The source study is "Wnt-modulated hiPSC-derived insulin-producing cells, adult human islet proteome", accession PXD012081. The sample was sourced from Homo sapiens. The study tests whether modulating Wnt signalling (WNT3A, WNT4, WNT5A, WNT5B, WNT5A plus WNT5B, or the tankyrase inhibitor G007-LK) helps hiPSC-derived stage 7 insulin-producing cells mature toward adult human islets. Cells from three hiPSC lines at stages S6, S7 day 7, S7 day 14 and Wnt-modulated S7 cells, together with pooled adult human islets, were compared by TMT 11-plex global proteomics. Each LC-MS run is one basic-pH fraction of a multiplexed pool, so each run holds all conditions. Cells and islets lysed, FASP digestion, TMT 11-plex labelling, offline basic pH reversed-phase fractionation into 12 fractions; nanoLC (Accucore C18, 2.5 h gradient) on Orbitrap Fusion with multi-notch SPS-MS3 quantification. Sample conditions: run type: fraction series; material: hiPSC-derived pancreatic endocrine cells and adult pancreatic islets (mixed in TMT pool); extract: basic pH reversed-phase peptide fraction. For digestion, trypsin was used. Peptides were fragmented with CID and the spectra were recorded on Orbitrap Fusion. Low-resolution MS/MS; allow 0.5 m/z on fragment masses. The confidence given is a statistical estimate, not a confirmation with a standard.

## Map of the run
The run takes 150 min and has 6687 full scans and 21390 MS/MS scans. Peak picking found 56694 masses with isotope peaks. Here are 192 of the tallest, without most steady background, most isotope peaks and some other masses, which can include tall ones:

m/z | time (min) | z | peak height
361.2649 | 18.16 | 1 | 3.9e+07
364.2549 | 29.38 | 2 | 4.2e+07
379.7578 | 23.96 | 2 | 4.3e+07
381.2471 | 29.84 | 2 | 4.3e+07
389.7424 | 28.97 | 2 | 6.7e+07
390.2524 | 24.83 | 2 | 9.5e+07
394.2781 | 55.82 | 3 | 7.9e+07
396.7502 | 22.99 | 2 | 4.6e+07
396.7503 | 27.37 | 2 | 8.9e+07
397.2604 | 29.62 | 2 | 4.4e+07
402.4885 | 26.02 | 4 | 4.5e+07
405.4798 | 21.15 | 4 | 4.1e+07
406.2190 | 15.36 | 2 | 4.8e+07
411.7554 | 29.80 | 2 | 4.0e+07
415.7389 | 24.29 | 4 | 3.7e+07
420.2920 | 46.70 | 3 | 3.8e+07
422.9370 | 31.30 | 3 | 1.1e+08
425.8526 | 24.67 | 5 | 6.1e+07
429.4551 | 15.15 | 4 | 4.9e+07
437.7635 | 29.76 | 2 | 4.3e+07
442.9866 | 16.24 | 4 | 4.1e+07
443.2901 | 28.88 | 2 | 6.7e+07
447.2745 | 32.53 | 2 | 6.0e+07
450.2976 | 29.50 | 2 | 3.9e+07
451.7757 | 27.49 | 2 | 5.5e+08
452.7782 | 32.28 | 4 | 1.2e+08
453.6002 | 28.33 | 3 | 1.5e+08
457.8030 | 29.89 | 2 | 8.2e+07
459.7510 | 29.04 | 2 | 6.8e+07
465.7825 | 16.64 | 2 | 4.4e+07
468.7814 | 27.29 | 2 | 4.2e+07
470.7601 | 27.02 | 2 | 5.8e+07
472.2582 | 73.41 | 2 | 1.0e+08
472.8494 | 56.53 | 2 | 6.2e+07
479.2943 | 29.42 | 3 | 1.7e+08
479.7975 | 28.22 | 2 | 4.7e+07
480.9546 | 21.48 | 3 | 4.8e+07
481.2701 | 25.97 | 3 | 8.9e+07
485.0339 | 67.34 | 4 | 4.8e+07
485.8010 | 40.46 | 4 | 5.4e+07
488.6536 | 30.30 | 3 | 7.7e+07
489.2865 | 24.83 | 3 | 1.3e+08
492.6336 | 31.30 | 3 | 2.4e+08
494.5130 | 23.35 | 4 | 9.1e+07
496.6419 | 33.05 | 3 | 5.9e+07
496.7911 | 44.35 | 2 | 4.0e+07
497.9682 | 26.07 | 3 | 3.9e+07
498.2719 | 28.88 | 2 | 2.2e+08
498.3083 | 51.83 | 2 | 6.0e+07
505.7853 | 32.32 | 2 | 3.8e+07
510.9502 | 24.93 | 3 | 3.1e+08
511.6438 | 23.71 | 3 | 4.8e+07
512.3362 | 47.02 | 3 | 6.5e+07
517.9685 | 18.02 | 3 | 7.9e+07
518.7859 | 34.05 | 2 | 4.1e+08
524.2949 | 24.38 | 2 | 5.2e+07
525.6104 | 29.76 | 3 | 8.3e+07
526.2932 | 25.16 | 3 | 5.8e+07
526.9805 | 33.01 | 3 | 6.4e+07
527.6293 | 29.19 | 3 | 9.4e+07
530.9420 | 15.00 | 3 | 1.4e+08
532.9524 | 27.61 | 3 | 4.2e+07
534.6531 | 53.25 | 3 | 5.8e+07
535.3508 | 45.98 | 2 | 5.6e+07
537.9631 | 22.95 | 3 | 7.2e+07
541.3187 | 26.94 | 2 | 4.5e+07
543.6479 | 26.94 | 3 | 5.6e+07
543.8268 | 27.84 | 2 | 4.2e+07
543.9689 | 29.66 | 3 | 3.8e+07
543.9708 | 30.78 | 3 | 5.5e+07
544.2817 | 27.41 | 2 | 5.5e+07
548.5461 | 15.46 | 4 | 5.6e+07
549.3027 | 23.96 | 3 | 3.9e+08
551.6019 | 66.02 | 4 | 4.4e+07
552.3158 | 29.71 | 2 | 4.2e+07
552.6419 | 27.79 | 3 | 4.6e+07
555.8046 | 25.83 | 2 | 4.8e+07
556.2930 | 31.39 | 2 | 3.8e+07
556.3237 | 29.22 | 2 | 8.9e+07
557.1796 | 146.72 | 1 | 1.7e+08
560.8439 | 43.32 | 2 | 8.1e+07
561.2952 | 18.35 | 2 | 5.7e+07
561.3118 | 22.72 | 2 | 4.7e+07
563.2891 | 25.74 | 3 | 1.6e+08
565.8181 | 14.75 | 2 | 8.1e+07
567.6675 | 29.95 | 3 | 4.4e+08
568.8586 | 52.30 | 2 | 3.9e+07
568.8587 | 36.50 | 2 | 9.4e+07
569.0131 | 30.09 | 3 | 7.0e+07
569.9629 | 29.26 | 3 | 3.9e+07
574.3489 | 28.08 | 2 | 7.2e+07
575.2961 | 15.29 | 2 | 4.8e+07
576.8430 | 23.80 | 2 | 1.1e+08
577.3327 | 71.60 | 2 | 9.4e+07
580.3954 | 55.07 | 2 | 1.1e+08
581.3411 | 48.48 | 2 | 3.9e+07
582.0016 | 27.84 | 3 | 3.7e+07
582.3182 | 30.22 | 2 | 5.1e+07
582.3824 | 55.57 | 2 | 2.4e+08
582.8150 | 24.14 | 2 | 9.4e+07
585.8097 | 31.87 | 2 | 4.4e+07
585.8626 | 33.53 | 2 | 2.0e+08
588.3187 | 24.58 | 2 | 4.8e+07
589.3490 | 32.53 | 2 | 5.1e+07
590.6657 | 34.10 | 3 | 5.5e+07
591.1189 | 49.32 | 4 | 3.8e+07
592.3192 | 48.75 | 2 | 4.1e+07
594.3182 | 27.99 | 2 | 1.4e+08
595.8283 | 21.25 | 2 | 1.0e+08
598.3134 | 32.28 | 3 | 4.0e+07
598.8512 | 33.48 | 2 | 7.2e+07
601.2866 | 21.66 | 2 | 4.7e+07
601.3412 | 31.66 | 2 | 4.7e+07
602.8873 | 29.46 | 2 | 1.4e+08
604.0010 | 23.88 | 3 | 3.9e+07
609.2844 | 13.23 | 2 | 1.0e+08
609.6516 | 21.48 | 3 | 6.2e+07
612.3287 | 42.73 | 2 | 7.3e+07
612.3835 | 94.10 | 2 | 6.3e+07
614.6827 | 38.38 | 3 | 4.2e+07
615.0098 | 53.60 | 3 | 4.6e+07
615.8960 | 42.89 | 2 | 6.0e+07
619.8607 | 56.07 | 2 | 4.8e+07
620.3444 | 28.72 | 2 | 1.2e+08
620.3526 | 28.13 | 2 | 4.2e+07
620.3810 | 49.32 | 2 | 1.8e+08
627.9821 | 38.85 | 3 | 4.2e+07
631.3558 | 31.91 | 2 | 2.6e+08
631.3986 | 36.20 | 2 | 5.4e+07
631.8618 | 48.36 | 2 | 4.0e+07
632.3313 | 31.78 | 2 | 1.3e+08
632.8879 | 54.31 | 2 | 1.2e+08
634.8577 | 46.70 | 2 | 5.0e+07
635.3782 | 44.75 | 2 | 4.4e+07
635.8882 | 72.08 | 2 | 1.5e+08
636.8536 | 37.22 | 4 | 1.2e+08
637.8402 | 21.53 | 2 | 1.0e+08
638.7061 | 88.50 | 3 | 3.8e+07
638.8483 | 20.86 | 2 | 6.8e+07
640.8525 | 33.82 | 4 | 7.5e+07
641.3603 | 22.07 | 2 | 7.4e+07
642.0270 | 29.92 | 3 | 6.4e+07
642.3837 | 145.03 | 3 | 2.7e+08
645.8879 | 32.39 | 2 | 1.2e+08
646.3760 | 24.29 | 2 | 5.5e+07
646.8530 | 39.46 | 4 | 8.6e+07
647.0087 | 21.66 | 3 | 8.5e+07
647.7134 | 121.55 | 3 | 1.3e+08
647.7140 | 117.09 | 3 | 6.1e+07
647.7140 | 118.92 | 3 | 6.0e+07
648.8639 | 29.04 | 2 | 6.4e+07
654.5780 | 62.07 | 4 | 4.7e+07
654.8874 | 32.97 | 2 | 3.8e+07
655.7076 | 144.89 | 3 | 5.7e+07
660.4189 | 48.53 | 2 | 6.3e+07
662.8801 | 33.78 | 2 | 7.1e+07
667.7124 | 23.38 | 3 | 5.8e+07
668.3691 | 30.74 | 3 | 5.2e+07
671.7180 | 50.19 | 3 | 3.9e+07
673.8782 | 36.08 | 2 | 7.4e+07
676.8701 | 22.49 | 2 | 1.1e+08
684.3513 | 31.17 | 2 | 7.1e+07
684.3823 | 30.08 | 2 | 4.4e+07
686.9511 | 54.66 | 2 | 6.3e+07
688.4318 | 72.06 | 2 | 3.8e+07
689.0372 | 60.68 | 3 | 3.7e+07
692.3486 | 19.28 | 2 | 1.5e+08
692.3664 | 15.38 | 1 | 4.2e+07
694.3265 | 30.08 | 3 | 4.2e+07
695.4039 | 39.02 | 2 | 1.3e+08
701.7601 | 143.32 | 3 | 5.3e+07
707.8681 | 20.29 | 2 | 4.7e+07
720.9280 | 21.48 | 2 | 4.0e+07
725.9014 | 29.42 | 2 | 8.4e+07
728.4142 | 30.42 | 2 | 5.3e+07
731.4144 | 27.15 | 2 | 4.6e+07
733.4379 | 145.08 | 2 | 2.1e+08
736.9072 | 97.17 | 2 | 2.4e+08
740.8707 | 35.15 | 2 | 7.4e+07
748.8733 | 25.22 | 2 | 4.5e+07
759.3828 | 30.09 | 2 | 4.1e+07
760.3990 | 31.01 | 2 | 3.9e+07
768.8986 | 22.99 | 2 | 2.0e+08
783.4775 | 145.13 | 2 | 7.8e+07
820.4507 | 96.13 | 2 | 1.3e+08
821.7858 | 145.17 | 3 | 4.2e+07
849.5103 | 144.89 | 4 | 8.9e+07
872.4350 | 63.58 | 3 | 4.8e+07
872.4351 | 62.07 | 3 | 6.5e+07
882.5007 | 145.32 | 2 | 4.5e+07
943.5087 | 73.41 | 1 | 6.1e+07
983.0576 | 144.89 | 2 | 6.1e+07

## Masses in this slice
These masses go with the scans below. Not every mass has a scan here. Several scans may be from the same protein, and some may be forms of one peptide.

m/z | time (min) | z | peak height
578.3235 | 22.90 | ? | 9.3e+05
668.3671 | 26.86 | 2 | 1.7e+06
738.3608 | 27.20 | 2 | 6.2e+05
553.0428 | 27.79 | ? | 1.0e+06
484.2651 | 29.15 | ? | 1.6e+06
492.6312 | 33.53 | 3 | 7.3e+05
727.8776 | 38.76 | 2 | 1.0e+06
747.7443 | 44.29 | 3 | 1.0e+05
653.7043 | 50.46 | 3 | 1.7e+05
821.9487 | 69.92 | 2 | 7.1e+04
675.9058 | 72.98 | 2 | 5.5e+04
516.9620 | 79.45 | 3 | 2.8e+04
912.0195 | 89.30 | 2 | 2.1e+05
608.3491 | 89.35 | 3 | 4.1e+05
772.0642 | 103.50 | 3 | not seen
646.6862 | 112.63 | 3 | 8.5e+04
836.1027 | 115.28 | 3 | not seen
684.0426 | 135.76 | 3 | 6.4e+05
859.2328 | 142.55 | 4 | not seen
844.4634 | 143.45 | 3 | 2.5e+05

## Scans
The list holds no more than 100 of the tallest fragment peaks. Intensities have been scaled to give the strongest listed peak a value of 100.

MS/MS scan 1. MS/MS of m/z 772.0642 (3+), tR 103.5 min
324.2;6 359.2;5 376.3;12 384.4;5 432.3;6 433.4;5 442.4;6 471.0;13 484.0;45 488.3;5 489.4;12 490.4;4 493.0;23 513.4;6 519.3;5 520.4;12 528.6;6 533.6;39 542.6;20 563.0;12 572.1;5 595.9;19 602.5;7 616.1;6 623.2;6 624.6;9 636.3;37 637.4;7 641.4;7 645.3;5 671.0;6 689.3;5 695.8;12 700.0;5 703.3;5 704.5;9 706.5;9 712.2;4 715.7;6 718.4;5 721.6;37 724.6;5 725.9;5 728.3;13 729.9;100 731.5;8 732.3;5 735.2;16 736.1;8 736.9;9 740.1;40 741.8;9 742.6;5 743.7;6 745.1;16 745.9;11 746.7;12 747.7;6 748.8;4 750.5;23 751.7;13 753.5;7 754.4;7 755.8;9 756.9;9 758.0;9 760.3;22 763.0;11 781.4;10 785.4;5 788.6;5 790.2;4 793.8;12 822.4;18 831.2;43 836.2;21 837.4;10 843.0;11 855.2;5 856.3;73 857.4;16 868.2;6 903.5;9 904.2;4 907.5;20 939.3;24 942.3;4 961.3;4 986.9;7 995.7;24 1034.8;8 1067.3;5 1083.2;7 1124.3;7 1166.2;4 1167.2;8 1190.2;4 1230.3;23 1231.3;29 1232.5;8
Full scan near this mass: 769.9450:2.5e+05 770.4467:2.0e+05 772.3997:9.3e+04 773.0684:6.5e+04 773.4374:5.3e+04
Proposed peptide: [TMT6plex]-AVLQSGAPNGPWATVGM[Oxidation]GEAR - 99%
From: Acetylcholinesterase (ACHE, P22303)
Ions assigned:
ion	m/z
b3	513.4
b10++	563.0
y11++	595.9
y12++	624.6
y6	636.3
y6 isotope	637.4
b4	641.4
b12++	704.5
b5	728.3
y14++	729.9
y7	735.2
y7 isotope	736.1
b13++	740.1
b14-H2O++	781.4
b6	785.4
y16++	793.8
b15-H2O++	831.2
y8	836.2
b7	856.3
b7 isotope	857.4
y9	907.5
b19++	1034.8
b9	1067.3

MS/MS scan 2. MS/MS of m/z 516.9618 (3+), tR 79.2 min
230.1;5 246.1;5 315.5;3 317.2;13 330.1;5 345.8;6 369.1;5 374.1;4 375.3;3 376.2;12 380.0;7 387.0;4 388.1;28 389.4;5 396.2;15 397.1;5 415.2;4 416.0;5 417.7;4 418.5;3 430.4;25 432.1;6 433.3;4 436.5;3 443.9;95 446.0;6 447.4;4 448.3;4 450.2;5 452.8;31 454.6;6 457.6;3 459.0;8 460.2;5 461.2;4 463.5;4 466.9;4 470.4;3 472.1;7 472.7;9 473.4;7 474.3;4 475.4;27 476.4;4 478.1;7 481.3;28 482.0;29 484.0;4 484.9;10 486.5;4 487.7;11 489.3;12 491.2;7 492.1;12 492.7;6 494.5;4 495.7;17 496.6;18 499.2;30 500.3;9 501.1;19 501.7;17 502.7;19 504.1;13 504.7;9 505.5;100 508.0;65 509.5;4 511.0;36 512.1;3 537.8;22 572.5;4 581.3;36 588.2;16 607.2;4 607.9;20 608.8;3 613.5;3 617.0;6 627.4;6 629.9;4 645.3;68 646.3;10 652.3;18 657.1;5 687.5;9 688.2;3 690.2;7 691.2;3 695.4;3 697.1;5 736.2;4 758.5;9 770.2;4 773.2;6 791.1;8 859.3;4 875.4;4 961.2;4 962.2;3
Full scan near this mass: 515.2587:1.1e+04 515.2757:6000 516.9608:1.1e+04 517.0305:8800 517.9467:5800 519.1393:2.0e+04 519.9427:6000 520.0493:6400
Proposed peptide: [TMT6plex]-ANFQTIGLSAAAR - 99%
From: Intestinal-type alkaline phosphatase (ALPI, P09923)
Ions assigned:
ion	m/z
y2	246.1
y3	317.2
y4	388.1
b2	415.2
y9++	430.4
b6-H2O++	443.9
b6++	452.8
b7++	481.3
parent-H2O+++	511.0
b8++	537.8
b9++	581.3
y6	588.2
b10-H2O++	607.9
y7	645.3
y7 isotope	646.3
b11++	652.3
b4	690.2
b4 isotope	691.2
y8	758.5

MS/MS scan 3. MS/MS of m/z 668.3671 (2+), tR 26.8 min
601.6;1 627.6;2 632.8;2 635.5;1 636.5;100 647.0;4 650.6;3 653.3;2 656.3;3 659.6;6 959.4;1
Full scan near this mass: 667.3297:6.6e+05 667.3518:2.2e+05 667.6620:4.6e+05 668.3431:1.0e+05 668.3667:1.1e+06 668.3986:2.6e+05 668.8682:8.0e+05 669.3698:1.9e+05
Proposed peptide: [TMT6plex]-M[Oxidation]SLGQLQSAR - 60%
From: LIM and cysteine-rich domains protein 1 (LMCD1, Q9NZU5), if the peptide is right
Ions assigned:
ion	m/z
parent-H2O++	659.6

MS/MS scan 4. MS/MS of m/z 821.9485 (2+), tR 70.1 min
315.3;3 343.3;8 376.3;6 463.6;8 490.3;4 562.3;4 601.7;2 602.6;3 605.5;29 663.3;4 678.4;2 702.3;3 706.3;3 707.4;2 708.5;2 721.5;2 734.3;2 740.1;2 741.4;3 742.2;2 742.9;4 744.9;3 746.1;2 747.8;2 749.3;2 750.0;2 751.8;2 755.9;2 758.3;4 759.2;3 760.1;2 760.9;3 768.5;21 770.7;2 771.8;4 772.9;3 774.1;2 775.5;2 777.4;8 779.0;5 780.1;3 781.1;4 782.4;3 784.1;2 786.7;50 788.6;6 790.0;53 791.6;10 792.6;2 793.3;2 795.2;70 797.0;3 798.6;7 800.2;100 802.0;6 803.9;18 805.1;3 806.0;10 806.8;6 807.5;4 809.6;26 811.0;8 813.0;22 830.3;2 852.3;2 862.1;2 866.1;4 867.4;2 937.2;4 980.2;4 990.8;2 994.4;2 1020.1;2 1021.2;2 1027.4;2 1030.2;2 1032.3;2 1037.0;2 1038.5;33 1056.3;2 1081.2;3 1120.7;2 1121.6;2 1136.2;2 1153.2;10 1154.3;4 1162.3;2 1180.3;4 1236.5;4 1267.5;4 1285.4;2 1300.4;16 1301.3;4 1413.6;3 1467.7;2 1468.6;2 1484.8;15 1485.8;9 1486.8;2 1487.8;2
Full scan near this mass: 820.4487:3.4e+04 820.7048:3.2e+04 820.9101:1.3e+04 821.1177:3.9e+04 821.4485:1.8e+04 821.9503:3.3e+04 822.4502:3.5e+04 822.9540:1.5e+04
Proposed peptide: [TMT6plex]-IFDTC[Carbamidomethyl]NTVSK[TMT6plex] - 99%
From: Extracellular calcium-sensing receptor (CASR, P41180)
Ions assigned:
ion	m/z
a1	315.3
b1	343.3
y1	376.3
y2	463.6
b2	490.3
y3	562.3
b3	605.5
b4	706.3
b4 isotope	707.4
y5	777.4
parent-H2O++	813.0
y7	1038.5
y8	1153.2
y8 isotope	1154.3
b9	1267.5
y9	1300.4
y9 isotope	1301.3

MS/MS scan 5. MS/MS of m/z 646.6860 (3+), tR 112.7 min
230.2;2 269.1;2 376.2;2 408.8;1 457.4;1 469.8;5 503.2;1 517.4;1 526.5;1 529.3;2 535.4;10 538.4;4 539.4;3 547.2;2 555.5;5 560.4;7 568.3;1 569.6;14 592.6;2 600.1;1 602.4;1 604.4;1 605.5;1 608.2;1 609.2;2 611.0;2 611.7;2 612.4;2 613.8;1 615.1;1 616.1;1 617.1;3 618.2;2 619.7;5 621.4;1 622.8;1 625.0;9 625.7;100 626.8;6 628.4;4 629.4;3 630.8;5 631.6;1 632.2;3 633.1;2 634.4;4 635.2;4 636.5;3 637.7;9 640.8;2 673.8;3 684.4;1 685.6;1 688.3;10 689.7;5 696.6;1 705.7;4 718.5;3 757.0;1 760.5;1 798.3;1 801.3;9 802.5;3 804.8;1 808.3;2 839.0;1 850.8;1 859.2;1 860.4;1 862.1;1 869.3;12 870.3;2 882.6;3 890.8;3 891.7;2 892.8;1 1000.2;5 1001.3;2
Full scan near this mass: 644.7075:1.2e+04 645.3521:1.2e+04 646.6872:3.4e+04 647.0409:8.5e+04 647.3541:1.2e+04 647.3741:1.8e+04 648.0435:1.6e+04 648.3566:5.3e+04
Proposed peptide: [TMT6plex]-LNLPSDMHIQGLQSR - 99%
From: Carbonic anhydrase 12 (CA12, O43570)
Ions assigned:
ion	m/z
y8++	469.8
y9++	535.4
b8++	569.6
b9++	625.7
y6	688.3
b10++	689.7
b11++	718.5
y7	801.3
y7 isotope	802.5
b6	869.3
b6 isotope	870.3
b14++	882.6

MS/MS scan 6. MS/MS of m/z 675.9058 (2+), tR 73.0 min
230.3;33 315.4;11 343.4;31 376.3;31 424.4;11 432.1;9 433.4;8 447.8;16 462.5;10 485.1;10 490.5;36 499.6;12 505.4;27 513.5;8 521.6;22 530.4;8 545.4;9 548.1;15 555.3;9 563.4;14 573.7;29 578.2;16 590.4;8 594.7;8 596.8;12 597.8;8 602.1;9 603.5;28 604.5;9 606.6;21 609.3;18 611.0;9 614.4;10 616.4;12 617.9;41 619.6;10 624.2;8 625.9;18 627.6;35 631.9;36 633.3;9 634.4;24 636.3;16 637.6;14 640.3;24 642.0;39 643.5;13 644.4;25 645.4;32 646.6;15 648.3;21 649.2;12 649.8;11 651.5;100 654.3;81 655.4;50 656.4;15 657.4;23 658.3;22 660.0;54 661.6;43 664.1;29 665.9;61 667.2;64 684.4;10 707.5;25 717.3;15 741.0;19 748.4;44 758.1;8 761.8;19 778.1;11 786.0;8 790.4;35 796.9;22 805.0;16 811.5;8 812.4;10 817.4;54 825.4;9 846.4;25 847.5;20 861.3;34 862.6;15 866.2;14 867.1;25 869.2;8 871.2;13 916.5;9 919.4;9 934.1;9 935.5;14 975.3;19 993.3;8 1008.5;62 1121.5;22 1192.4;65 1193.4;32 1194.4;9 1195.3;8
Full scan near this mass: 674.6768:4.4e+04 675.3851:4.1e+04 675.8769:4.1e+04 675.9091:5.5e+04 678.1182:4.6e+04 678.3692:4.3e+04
Proposed peptide: [TMT6plex]-LFINEEK[TMT6plex] - 98%
From: Extracellular calcium-sensing receptor (CASR, P41180)
Ions assigned:
ion	m/z
a1	315.4
b1	343.4
y1	376.3
a2	462.5
b2	490.5
y2	505.4
b3	603.5
b3 isotope	604.5
y3	634.4
parent-H2O++	667.2
y4	748.4
b5	846.4
y5	861.3
y6	1008.5

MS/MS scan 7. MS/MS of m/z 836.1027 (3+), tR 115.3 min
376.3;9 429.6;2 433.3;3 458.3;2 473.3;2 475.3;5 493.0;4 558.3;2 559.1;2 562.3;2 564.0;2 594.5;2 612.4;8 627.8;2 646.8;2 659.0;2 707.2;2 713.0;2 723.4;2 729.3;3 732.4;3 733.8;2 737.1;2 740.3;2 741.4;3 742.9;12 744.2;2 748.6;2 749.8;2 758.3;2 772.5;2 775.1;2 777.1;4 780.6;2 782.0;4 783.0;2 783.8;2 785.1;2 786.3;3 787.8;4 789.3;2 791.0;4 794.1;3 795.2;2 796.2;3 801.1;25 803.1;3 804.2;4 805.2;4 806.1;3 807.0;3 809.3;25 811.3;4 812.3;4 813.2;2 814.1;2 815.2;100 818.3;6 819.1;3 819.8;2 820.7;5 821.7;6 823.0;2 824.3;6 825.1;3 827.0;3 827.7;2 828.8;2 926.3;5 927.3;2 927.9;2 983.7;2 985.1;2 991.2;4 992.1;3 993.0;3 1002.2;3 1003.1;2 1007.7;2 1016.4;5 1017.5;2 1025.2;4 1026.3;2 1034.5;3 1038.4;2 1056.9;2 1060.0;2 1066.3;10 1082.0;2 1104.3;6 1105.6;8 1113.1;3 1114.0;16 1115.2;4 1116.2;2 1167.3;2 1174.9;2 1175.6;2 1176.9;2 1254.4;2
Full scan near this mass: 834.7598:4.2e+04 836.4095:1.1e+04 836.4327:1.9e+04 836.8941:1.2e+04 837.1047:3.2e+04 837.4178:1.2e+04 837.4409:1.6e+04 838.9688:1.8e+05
Proposed peptide: [TMT6plex]-VEGPSEYIM[Oxidation]ETVDAQHVK[TMT6plex] - 90%
From: SH2B adapter protein 1 (SH2B1, Q9NRF2)
Ions assigned:
ion	m/z
y1	376.3
y2	475.3
b17++	1066.3

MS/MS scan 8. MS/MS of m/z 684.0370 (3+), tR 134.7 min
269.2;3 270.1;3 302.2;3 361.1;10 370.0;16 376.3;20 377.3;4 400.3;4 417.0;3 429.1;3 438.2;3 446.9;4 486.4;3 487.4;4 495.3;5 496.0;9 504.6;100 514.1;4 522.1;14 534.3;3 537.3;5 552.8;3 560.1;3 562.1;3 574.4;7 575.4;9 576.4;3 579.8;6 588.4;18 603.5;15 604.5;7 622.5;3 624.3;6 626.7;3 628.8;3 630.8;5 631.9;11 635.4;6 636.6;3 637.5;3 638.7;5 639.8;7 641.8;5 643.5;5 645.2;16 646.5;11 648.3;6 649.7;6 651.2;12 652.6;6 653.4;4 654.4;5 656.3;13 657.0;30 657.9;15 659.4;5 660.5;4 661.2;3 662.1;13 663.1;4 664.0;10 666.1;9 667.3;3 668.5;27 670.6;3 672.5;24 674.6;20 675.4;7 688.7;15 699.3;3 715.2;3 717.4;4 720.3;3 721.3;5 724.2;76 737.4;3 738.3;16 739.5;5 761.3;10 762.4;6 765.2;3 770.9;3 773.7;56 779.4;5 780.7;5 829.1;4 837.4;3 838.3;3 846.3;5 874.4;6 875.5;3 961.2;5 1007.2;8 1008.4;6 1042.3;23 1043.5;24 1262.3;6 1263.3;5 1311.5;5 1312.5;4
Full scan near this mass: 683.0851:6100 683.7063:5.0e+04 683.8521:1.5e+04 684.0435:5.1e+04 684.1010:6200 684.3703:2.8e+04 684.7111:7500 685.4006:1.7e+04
Proposed peptide: [TMT6plex]-AVHSN[Deamidated]PGDPALWSLLSR - 90%
From: Superkiller complex protein 3 (SKIC3, Q6PGP7)
Ions assigned:
ion	m/z
b2	400.3
b8++	504.6
y9++	522.1
b3	537.3
y5	575.4
y5 isotope	576.4
b4	624.3
b11++	645.2
y12++	656.3
b12++	738.3
y6	761.3
y6 isotope	762.4
b13-NH3++	773.7
y7	874.4

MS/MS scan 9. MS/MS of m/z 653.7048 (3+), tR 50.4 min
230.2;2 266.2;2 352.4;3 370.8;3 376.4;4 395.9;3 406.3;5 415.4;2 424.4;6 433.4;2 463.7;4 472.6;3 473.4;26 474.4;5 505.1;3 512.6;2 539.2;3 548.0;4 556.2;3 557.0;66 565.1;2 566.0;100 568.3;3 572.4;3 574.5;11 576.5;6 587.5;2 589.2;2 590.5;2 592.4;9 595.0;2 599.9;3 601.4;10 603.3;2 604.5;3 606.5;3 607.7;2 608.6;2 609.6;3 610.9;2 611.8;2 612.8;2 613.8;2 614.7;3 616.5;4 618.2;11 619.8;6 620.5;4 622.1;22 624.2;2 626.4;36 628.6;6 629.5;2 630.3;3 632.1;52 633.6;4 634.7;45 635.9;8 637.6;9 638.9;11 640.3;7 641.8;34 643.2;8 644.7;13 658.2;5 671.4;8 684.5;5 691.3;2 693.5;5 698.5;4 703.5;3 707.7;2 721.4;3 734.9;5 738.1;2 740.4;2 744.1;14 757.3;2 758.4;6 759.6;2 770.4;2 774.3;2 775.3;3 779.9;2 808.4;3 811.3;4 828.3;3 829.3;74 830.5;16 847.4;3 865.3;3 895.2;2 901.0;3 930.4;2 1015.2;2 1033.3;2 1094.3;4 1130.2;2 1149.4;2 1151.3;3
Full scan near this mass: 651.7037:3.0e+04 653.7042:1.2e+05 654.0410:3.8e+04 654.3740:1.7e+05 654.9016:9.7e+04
Proposed peptide: [TMT6plex]-ITQVSAPPAGSM[Oxidation]TPK[TMT6plex] - 99%
From: PTB domain-containing engulfment adapter protein 1 (GULP1, Q9UBP9)
Ions assigned:
ion	m/z
y1	376.4
y2	473.4
y2 isotope	474.4
y9-H2O++	557.0
y9++	566.0
b3	572.4
y3	574.5
y10-H2O++	592.4
y10++	601.4
y11-H2O++	635.9
y11++	644.7
b4	671.4
y4	721.4
b13++	744.1
y5	808.4
b6	829.3
b6 isotope	830.5
y6-H2O	847.4

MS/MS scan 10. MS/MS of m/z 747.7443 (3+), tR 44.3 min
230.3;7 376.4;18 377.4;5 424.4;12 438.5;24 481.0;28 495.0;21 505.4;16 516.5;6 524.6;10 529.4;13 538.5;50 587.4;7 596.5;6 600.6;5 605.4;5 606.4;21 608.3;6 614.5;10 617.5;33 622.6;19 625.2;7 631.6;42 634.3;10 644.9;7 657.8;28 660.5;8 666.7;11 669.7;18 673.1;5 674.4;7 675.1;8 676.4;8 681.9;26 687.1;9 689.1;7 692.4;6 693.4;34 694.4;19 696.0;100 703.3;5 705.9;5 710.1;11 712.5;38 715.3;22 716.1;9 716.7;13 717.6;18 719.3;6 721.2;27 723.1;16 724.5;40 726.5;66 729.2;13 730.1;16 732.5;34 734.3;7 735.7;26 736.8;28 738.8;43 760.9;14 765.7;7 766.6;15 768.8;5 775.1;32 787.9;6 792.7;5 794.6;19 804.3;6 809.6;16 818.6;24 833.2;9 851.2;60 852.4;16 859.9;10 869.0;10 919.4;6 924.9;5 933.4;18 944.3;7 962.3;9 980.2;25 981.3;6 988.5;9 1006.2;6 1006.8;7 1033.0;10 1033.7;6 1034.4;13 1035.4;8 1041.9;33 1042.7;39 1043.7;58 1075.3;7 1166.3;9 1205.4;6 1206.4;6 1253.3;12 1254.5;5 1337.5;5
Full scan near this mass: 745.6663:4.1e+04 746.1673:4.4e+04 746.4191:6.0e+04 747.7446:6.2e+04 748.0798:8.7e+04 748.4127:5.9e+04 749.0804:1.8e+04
Proposed peptide: [TMT6plex]-K[TMT6plex]QC[Carbamidomethyl]ISWEGTSTEK[TMT6plex] - 99%
From: Nuclear exosome regulator NRDE2 (NRDE2, Q9H7Z3)
Ions assigned:
ion	m/z
b5++	538.5
b1	587.4
y3	606.4
b6++	631.6
y4	693.4
y4 isotope	694.4
b7++	696.0
b2	715.3
b2 isotope	716.1
b8++	724.5
b9++	775.1
b10++ or y12-H2O++	818.6
y6	851.2
y6 isotope	852.4
b11-H2O++	859.9
b11++	869.0
b12++	933.4
y7	980.2
y7 isotope	981.3
b4	988.5
b5	1075.3
y8	1166.3
y9	1253.3
y9 isotope	1254.5

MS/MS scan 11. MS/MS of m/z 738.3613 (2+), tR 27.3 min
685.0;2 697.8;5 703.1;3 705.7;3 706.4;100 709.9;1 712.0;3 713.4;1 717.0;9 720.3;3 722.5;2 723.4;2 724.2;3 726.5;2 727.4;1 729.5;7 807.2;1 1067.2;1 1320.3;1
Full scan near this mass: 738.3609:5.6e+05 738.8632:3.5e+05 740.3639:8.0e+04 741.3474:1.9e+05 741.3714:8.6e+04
Proposed peptide: [TMT6plex]-ENGNYIM[Oxidation]YAR - 60%
From: Disintegrin and metalloproteinase domain-containing protein 10 (ADAM10, O14672), if the peptide is right
Ions assigned:
ion	m/z
parent-H2O++	729.5

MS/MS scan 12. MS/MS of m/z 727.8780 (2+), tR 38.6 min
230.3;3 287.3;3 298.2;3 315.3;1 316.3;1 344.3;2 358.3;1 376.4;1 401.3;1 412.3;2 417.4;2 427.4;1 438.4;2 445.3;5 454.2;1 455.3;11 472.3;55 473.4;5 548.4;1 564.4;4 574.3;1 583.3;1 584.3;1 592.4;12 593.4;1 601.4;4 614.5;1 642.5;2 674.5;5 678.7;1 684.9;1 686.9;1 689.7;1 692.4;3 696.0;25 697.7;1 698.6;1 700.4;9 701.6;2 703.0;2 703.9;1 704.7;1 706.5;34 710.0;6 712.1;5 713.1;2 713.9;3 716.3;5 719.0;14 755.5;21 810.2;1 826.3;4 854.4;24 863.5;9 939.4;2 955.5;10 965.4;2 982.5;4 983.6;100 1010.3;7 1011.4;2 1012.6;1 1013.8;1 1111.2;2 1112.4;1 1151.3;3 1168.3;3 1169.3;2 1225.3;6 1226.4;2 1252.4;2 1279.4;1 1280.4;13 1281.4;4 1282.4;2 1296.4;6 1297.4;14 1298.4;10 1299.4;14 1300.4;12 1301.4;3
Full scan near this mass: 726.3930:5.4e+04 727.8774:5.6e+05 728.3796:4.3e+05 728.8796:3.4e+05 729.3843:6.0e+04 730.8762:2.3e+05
Proposed peptide: [TMT6plex]-GGTFYVEPAER - 99%
From: Disintegrin and metalloproteinase domain-containing protein 10 (ADAM10, O14672)
Ions assigned:
ion	m/z
b1	287.3
a3	417.4
b3	445.3
y4-NH3	455.3
y4	472.3
y4 isotope	473.4
a4	564.4
b4	592.4
b4 isotope	593.4
y5	601.4
y6	700.4
parent-H2O++	719.0
b5	755.5
b6	854.4
y7	863.5
a7	955.5
b7	983.6

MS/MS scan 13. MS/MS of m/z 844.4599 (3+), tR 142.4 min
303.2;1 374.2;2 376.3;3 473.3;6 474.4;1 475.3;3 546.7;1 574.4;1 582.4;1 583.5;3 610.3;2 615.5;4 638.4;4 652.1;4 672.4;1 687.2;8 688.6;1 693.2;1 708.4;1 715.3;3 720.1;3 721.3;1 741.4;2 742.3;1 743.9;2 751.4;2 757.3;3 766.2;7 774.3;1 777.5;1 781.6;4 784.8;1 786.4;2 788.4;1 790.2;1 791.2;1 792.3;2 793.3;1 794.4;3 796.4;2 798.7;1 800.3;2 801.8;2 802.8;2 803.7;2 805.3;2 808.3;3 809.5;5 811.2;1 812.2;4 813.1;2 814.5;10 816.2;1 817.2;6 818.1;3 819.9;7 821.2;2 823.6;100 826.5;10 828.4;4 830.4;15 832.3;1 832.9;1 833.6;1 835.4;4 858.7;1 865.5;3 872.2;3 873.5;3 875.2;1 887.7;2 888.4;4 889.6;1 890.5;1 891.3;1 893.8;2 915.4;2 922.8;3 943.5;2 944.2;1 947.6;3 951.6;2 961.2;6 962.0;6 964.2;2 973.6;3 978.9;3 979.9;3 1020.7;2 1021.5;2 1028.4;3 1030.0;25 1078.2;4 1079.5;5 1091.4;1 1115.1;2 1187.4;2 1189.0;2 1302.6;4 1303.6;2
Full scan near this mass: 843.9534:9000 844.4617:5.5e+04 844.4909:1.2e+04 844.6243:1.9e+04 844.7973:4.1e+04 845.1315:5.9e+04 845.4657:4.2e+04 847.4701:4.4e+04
Proposed peptide: [Acetyl]-M[Oxidation]LAVHFDK[TMT6plex]PGGPENLYVK[TMT6plex] - 99%
From: Quinone oxidoreductase PIG3 (TP53I3, Q53FA7)
Ions assigned:
ion	m/z
b4	473.3
b4 isotope	474.4
y2	475.3
b5	610.3
y3	638.4
y10++	652.1
y14+++	687.2
y4	751.4
b6	757.3
y11++	830.4
y5	865.5
b15++	947.6
y14++	1030.0

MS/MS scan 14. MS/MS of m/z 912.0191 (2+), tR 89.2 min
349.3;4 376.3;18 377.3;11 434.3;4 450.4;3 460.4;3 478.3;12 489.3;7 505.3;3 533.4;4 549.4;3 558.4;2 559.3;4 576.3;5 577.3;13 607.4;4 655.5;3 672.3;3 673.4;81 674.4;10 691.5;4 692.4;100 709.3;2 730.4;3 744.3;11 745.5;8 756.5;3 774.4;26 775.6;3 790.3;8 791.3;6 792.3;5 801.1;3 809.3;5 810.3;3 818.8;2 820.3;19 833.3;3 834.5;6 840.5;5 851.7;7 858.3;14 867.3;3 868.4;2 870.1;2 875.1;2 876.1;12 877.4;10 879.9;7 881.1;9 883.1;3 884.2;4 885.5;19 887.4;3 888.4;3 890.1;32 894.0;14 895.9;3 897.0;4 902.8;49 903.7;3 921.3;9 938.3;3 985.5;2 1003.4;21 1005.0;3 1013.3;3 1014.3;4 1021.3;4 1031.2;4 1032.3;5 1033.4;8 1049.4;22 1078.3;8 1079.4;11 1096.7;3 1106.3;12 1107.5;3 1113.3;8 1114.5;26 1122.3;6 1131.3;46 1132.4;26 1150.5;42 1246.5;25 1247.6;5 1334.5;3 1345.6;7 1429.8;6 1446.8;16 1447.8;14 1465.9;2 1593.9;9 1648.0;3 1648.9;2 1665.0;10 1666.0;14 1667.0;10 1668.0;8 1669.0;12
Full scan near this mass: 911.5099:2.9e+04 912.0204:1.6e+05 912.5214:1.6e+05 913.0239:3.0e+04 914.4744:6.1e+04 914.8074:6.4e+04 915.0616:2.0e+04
Proposed peptide: [TMT6plex]-FTVDQTQTPSLK[TMT6plex] - 99%
From: CLIP-associating protein 2 (CLASP2, O75122)
Ions assigned:
ion	m/z
a1	349.3
y1	376.3
a2	450.4
b2	478.3
y2	489.3
a3	549.4
y3-H2O	558.4
y3	576.3
b3	577.3
y4-H2O	655.5
y4	673.4
b4	692.4
y5-H2O	756.5
y5	774.4
b5	820.3
y6-NH3	885.5
parent-H2O++	902.8
b6	921.3
y7-H2O	985.5
y7	1003.4
b7	1049.4
y8	1131.3
y8 isotope	1132.4
b8	1150.5
y9	1246.5
y10	1345.6
y11	1446.8

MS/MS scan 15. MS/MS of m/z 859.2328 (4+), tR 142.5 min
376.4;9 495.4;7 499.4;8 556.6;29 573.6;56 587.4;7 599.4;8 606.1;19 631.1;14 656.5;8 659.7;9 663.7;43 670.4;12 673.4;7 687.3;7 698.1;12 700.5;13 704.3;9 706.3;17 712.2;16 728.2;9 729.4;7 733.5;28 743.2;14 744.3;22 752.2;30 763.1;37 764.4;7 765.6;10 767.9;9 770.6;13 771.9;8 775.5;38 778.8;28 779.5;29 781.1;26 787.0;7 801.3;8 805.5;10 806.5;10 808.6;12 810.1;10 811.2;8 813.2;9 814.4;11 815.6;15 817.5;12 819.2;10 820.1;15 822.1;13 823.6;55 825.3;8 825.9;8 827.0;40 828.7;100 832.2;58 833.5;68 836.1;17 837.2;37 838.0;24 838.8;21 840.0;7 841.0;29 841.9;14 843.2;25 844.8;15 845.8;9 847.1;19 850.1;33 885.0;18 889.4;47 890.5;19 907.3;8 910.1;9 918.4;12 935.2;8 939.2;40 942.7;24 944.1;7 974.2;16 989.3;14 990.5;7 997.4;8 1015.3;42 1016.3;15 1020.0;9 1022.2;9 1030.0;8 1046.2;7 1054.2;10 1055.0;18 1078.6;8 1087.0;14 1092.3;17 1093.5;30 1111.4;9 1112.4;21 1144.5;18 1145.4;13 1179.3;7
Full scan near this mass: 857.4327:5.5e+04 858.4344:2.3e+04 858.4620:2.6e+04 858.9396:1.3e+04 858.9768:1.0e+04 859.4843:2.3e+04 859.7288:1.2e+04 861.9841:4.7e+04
Proposed peptide: [TMT6plex]-K[TMT6plex]IPSLNVDC[Carbamidomethyl]AVLDC[Carbamidomethyl]EDGVAANK[TMT6plex]K[TMT6plex] with an M+1 precursor - 99%
From: Citramalyl-CoA lyase, mitochondrial (CLYBL, Q8N0X4)
Ions assigned:
ion	m/z
y1	376.4
y5++	495.4
b5++	499.4
b6++	556.6
y7++	573.6
b1	587.4
b7++	606.1
b8++	663.7
b2	700.5
y2	733.5
y10++	775.5
b11++	828.7
b12++	885.0
y12++	889.4
y13++	939.2
b13++	942.7
b15++	1087.0
y16++	1112.4

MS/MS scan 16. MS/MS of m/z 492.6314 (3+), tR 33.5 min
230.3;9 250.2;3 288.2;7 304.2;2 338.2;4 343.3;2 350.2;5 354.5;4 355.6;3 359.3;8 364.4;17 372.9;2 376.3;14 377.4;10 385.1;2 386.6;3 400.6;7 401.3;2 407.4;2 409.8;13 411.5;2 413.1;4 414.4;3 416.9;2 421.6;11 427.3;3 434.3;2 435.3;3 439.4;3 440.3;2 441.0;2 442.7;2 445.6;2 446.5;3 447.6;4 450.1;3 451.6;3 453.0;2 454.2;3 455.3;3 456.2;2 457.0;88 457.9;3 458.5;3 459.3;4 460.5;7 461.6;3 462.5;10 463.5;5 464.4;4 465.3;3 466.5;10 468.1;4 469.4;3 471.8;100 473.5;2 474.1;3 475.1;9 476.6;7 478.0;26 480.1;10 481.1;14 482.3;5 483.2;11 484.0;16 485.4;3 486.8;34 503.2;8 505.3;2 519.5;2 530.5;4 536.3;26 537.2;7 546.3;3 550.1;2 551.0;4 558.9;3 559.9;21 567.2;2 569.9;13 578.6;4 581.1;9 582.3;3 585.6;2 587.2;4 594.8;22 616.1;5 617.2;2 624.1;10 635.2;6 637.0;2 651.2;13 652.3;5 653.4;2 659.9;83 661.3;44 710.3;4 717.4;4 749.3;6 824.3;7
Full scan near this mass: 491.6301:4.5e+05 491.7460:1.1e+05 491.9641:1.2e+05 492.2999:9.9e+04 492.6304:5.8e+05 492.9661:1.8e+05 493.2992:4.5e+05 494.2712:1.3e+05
Proposed peptide: [TMT6plex]-IRVENVC[Carbamidomethyl]K[TMT6plex] - 99%
From: Diphthine--ammonia ligase (DPH6, Q7L8W6)
Ions assigned:
ion	m/z
b4++	364.4
y1	376.3
b5++	421.6
parent-H2O+++	486.8
y2	536.3
y2 isotope	537.2

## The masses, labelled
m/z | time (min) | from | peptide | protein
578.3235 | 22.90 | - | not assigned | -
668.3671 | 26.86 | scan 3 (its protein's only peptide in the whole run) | [TMT6plex]-M[Oxidation]SLGQLQSAR (uncertain) | LMCD1, if the peptide is right (rests on one peptide)
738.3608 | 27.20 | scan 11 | [TMT6plex]-ENGNYIM[Oxidation]YAR (uncertain) | ADAM10, if the peptide is right
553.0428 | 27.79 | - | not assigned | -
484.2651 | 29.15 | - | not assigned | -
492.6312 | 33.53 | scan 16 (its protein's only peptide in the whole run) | [TMT6plex]-IRVENVC[Carbamidomethyl]K[TMT6plex] | DPH6 (rests on one peptide)
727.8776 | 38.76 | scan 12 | [TMT6plex]-GGTFYVEPAER | ADAM10
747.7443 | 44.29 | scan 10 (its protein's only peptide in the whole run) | [TMT6plex]-K[TMT6plex]QC[Carbamidomethyl]ISWEGTSTEK[TMT6plex] | NRDE2 (rests on one peptide)
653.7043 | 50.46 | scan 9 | [TMT6plex]-ITQVSAPPAGSM[Oxidation]TPK[TMT6plex] | GULP1
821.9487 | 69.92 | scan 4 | [TMT6plex]-IFDTC[Carbamidomethyl]NTVSK[TMT6plex] | CASR
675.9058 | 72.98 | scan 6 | [TMT6plex]-LFINEEK[TMT6plex] | CASR
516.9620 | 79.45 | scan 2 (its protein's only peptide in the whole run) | [TMT6plex]-ANFQTIGLSAAAR | ALPI (rests on one peptide)
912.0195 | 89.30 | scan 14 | [TMT6plex]-FTVDQTQTPSLK[TMT6plex] | CLASP2
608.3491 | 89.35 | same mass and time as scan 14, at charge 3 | [TMT6plex]-FTVDQTQTPSLK[TMT6plex] | CLASP2
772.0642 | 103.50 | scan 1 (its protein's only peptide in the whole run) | [TMT6plex]-AVLQSGAPNGPWATVGM[Oxidation]GEAR | ACHE (rests on one peptide)
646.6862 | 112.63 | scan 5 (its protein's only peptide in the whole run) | [TMT6plex]-LNLPSDMHIQGLQSR | CA12 (rests on one peptide)
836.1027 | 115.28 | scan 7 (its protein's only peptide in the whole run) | [TMT6plex]-VEGPSEYIM[Oxidation]ETVDAQHVK[TMT6plex] | SH2B1 (rests on one peptide)
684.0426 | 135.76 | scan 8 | [TMT6plex]-AVHSN[Deamidated]PGDPALWSLLSR | SKIC3
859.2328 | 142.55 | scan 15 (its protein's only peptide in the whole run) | [TMT6plex]-K[TMT6plex]IPSLNVDC[Carbamidomethyl]AVLDC[Carbamidomethyl]EDGVAANK[TMT6plex]K[TMT6plex] with an M+1 precursor | CLYBL (rests on one peptide)
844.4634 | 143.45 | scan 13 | [Acetyl]-M[Oxidation]LAVHFDK[TMT6plex]PGGPENLYVK[TMT6plex] | TP53I3

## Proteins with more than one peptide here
- Scans 4 and 6: 2 peptides of Extracellular calcium-sensing receptor (CASR, P41180). These scans cover residues 97-106 and 521-527 of its 1078 residues.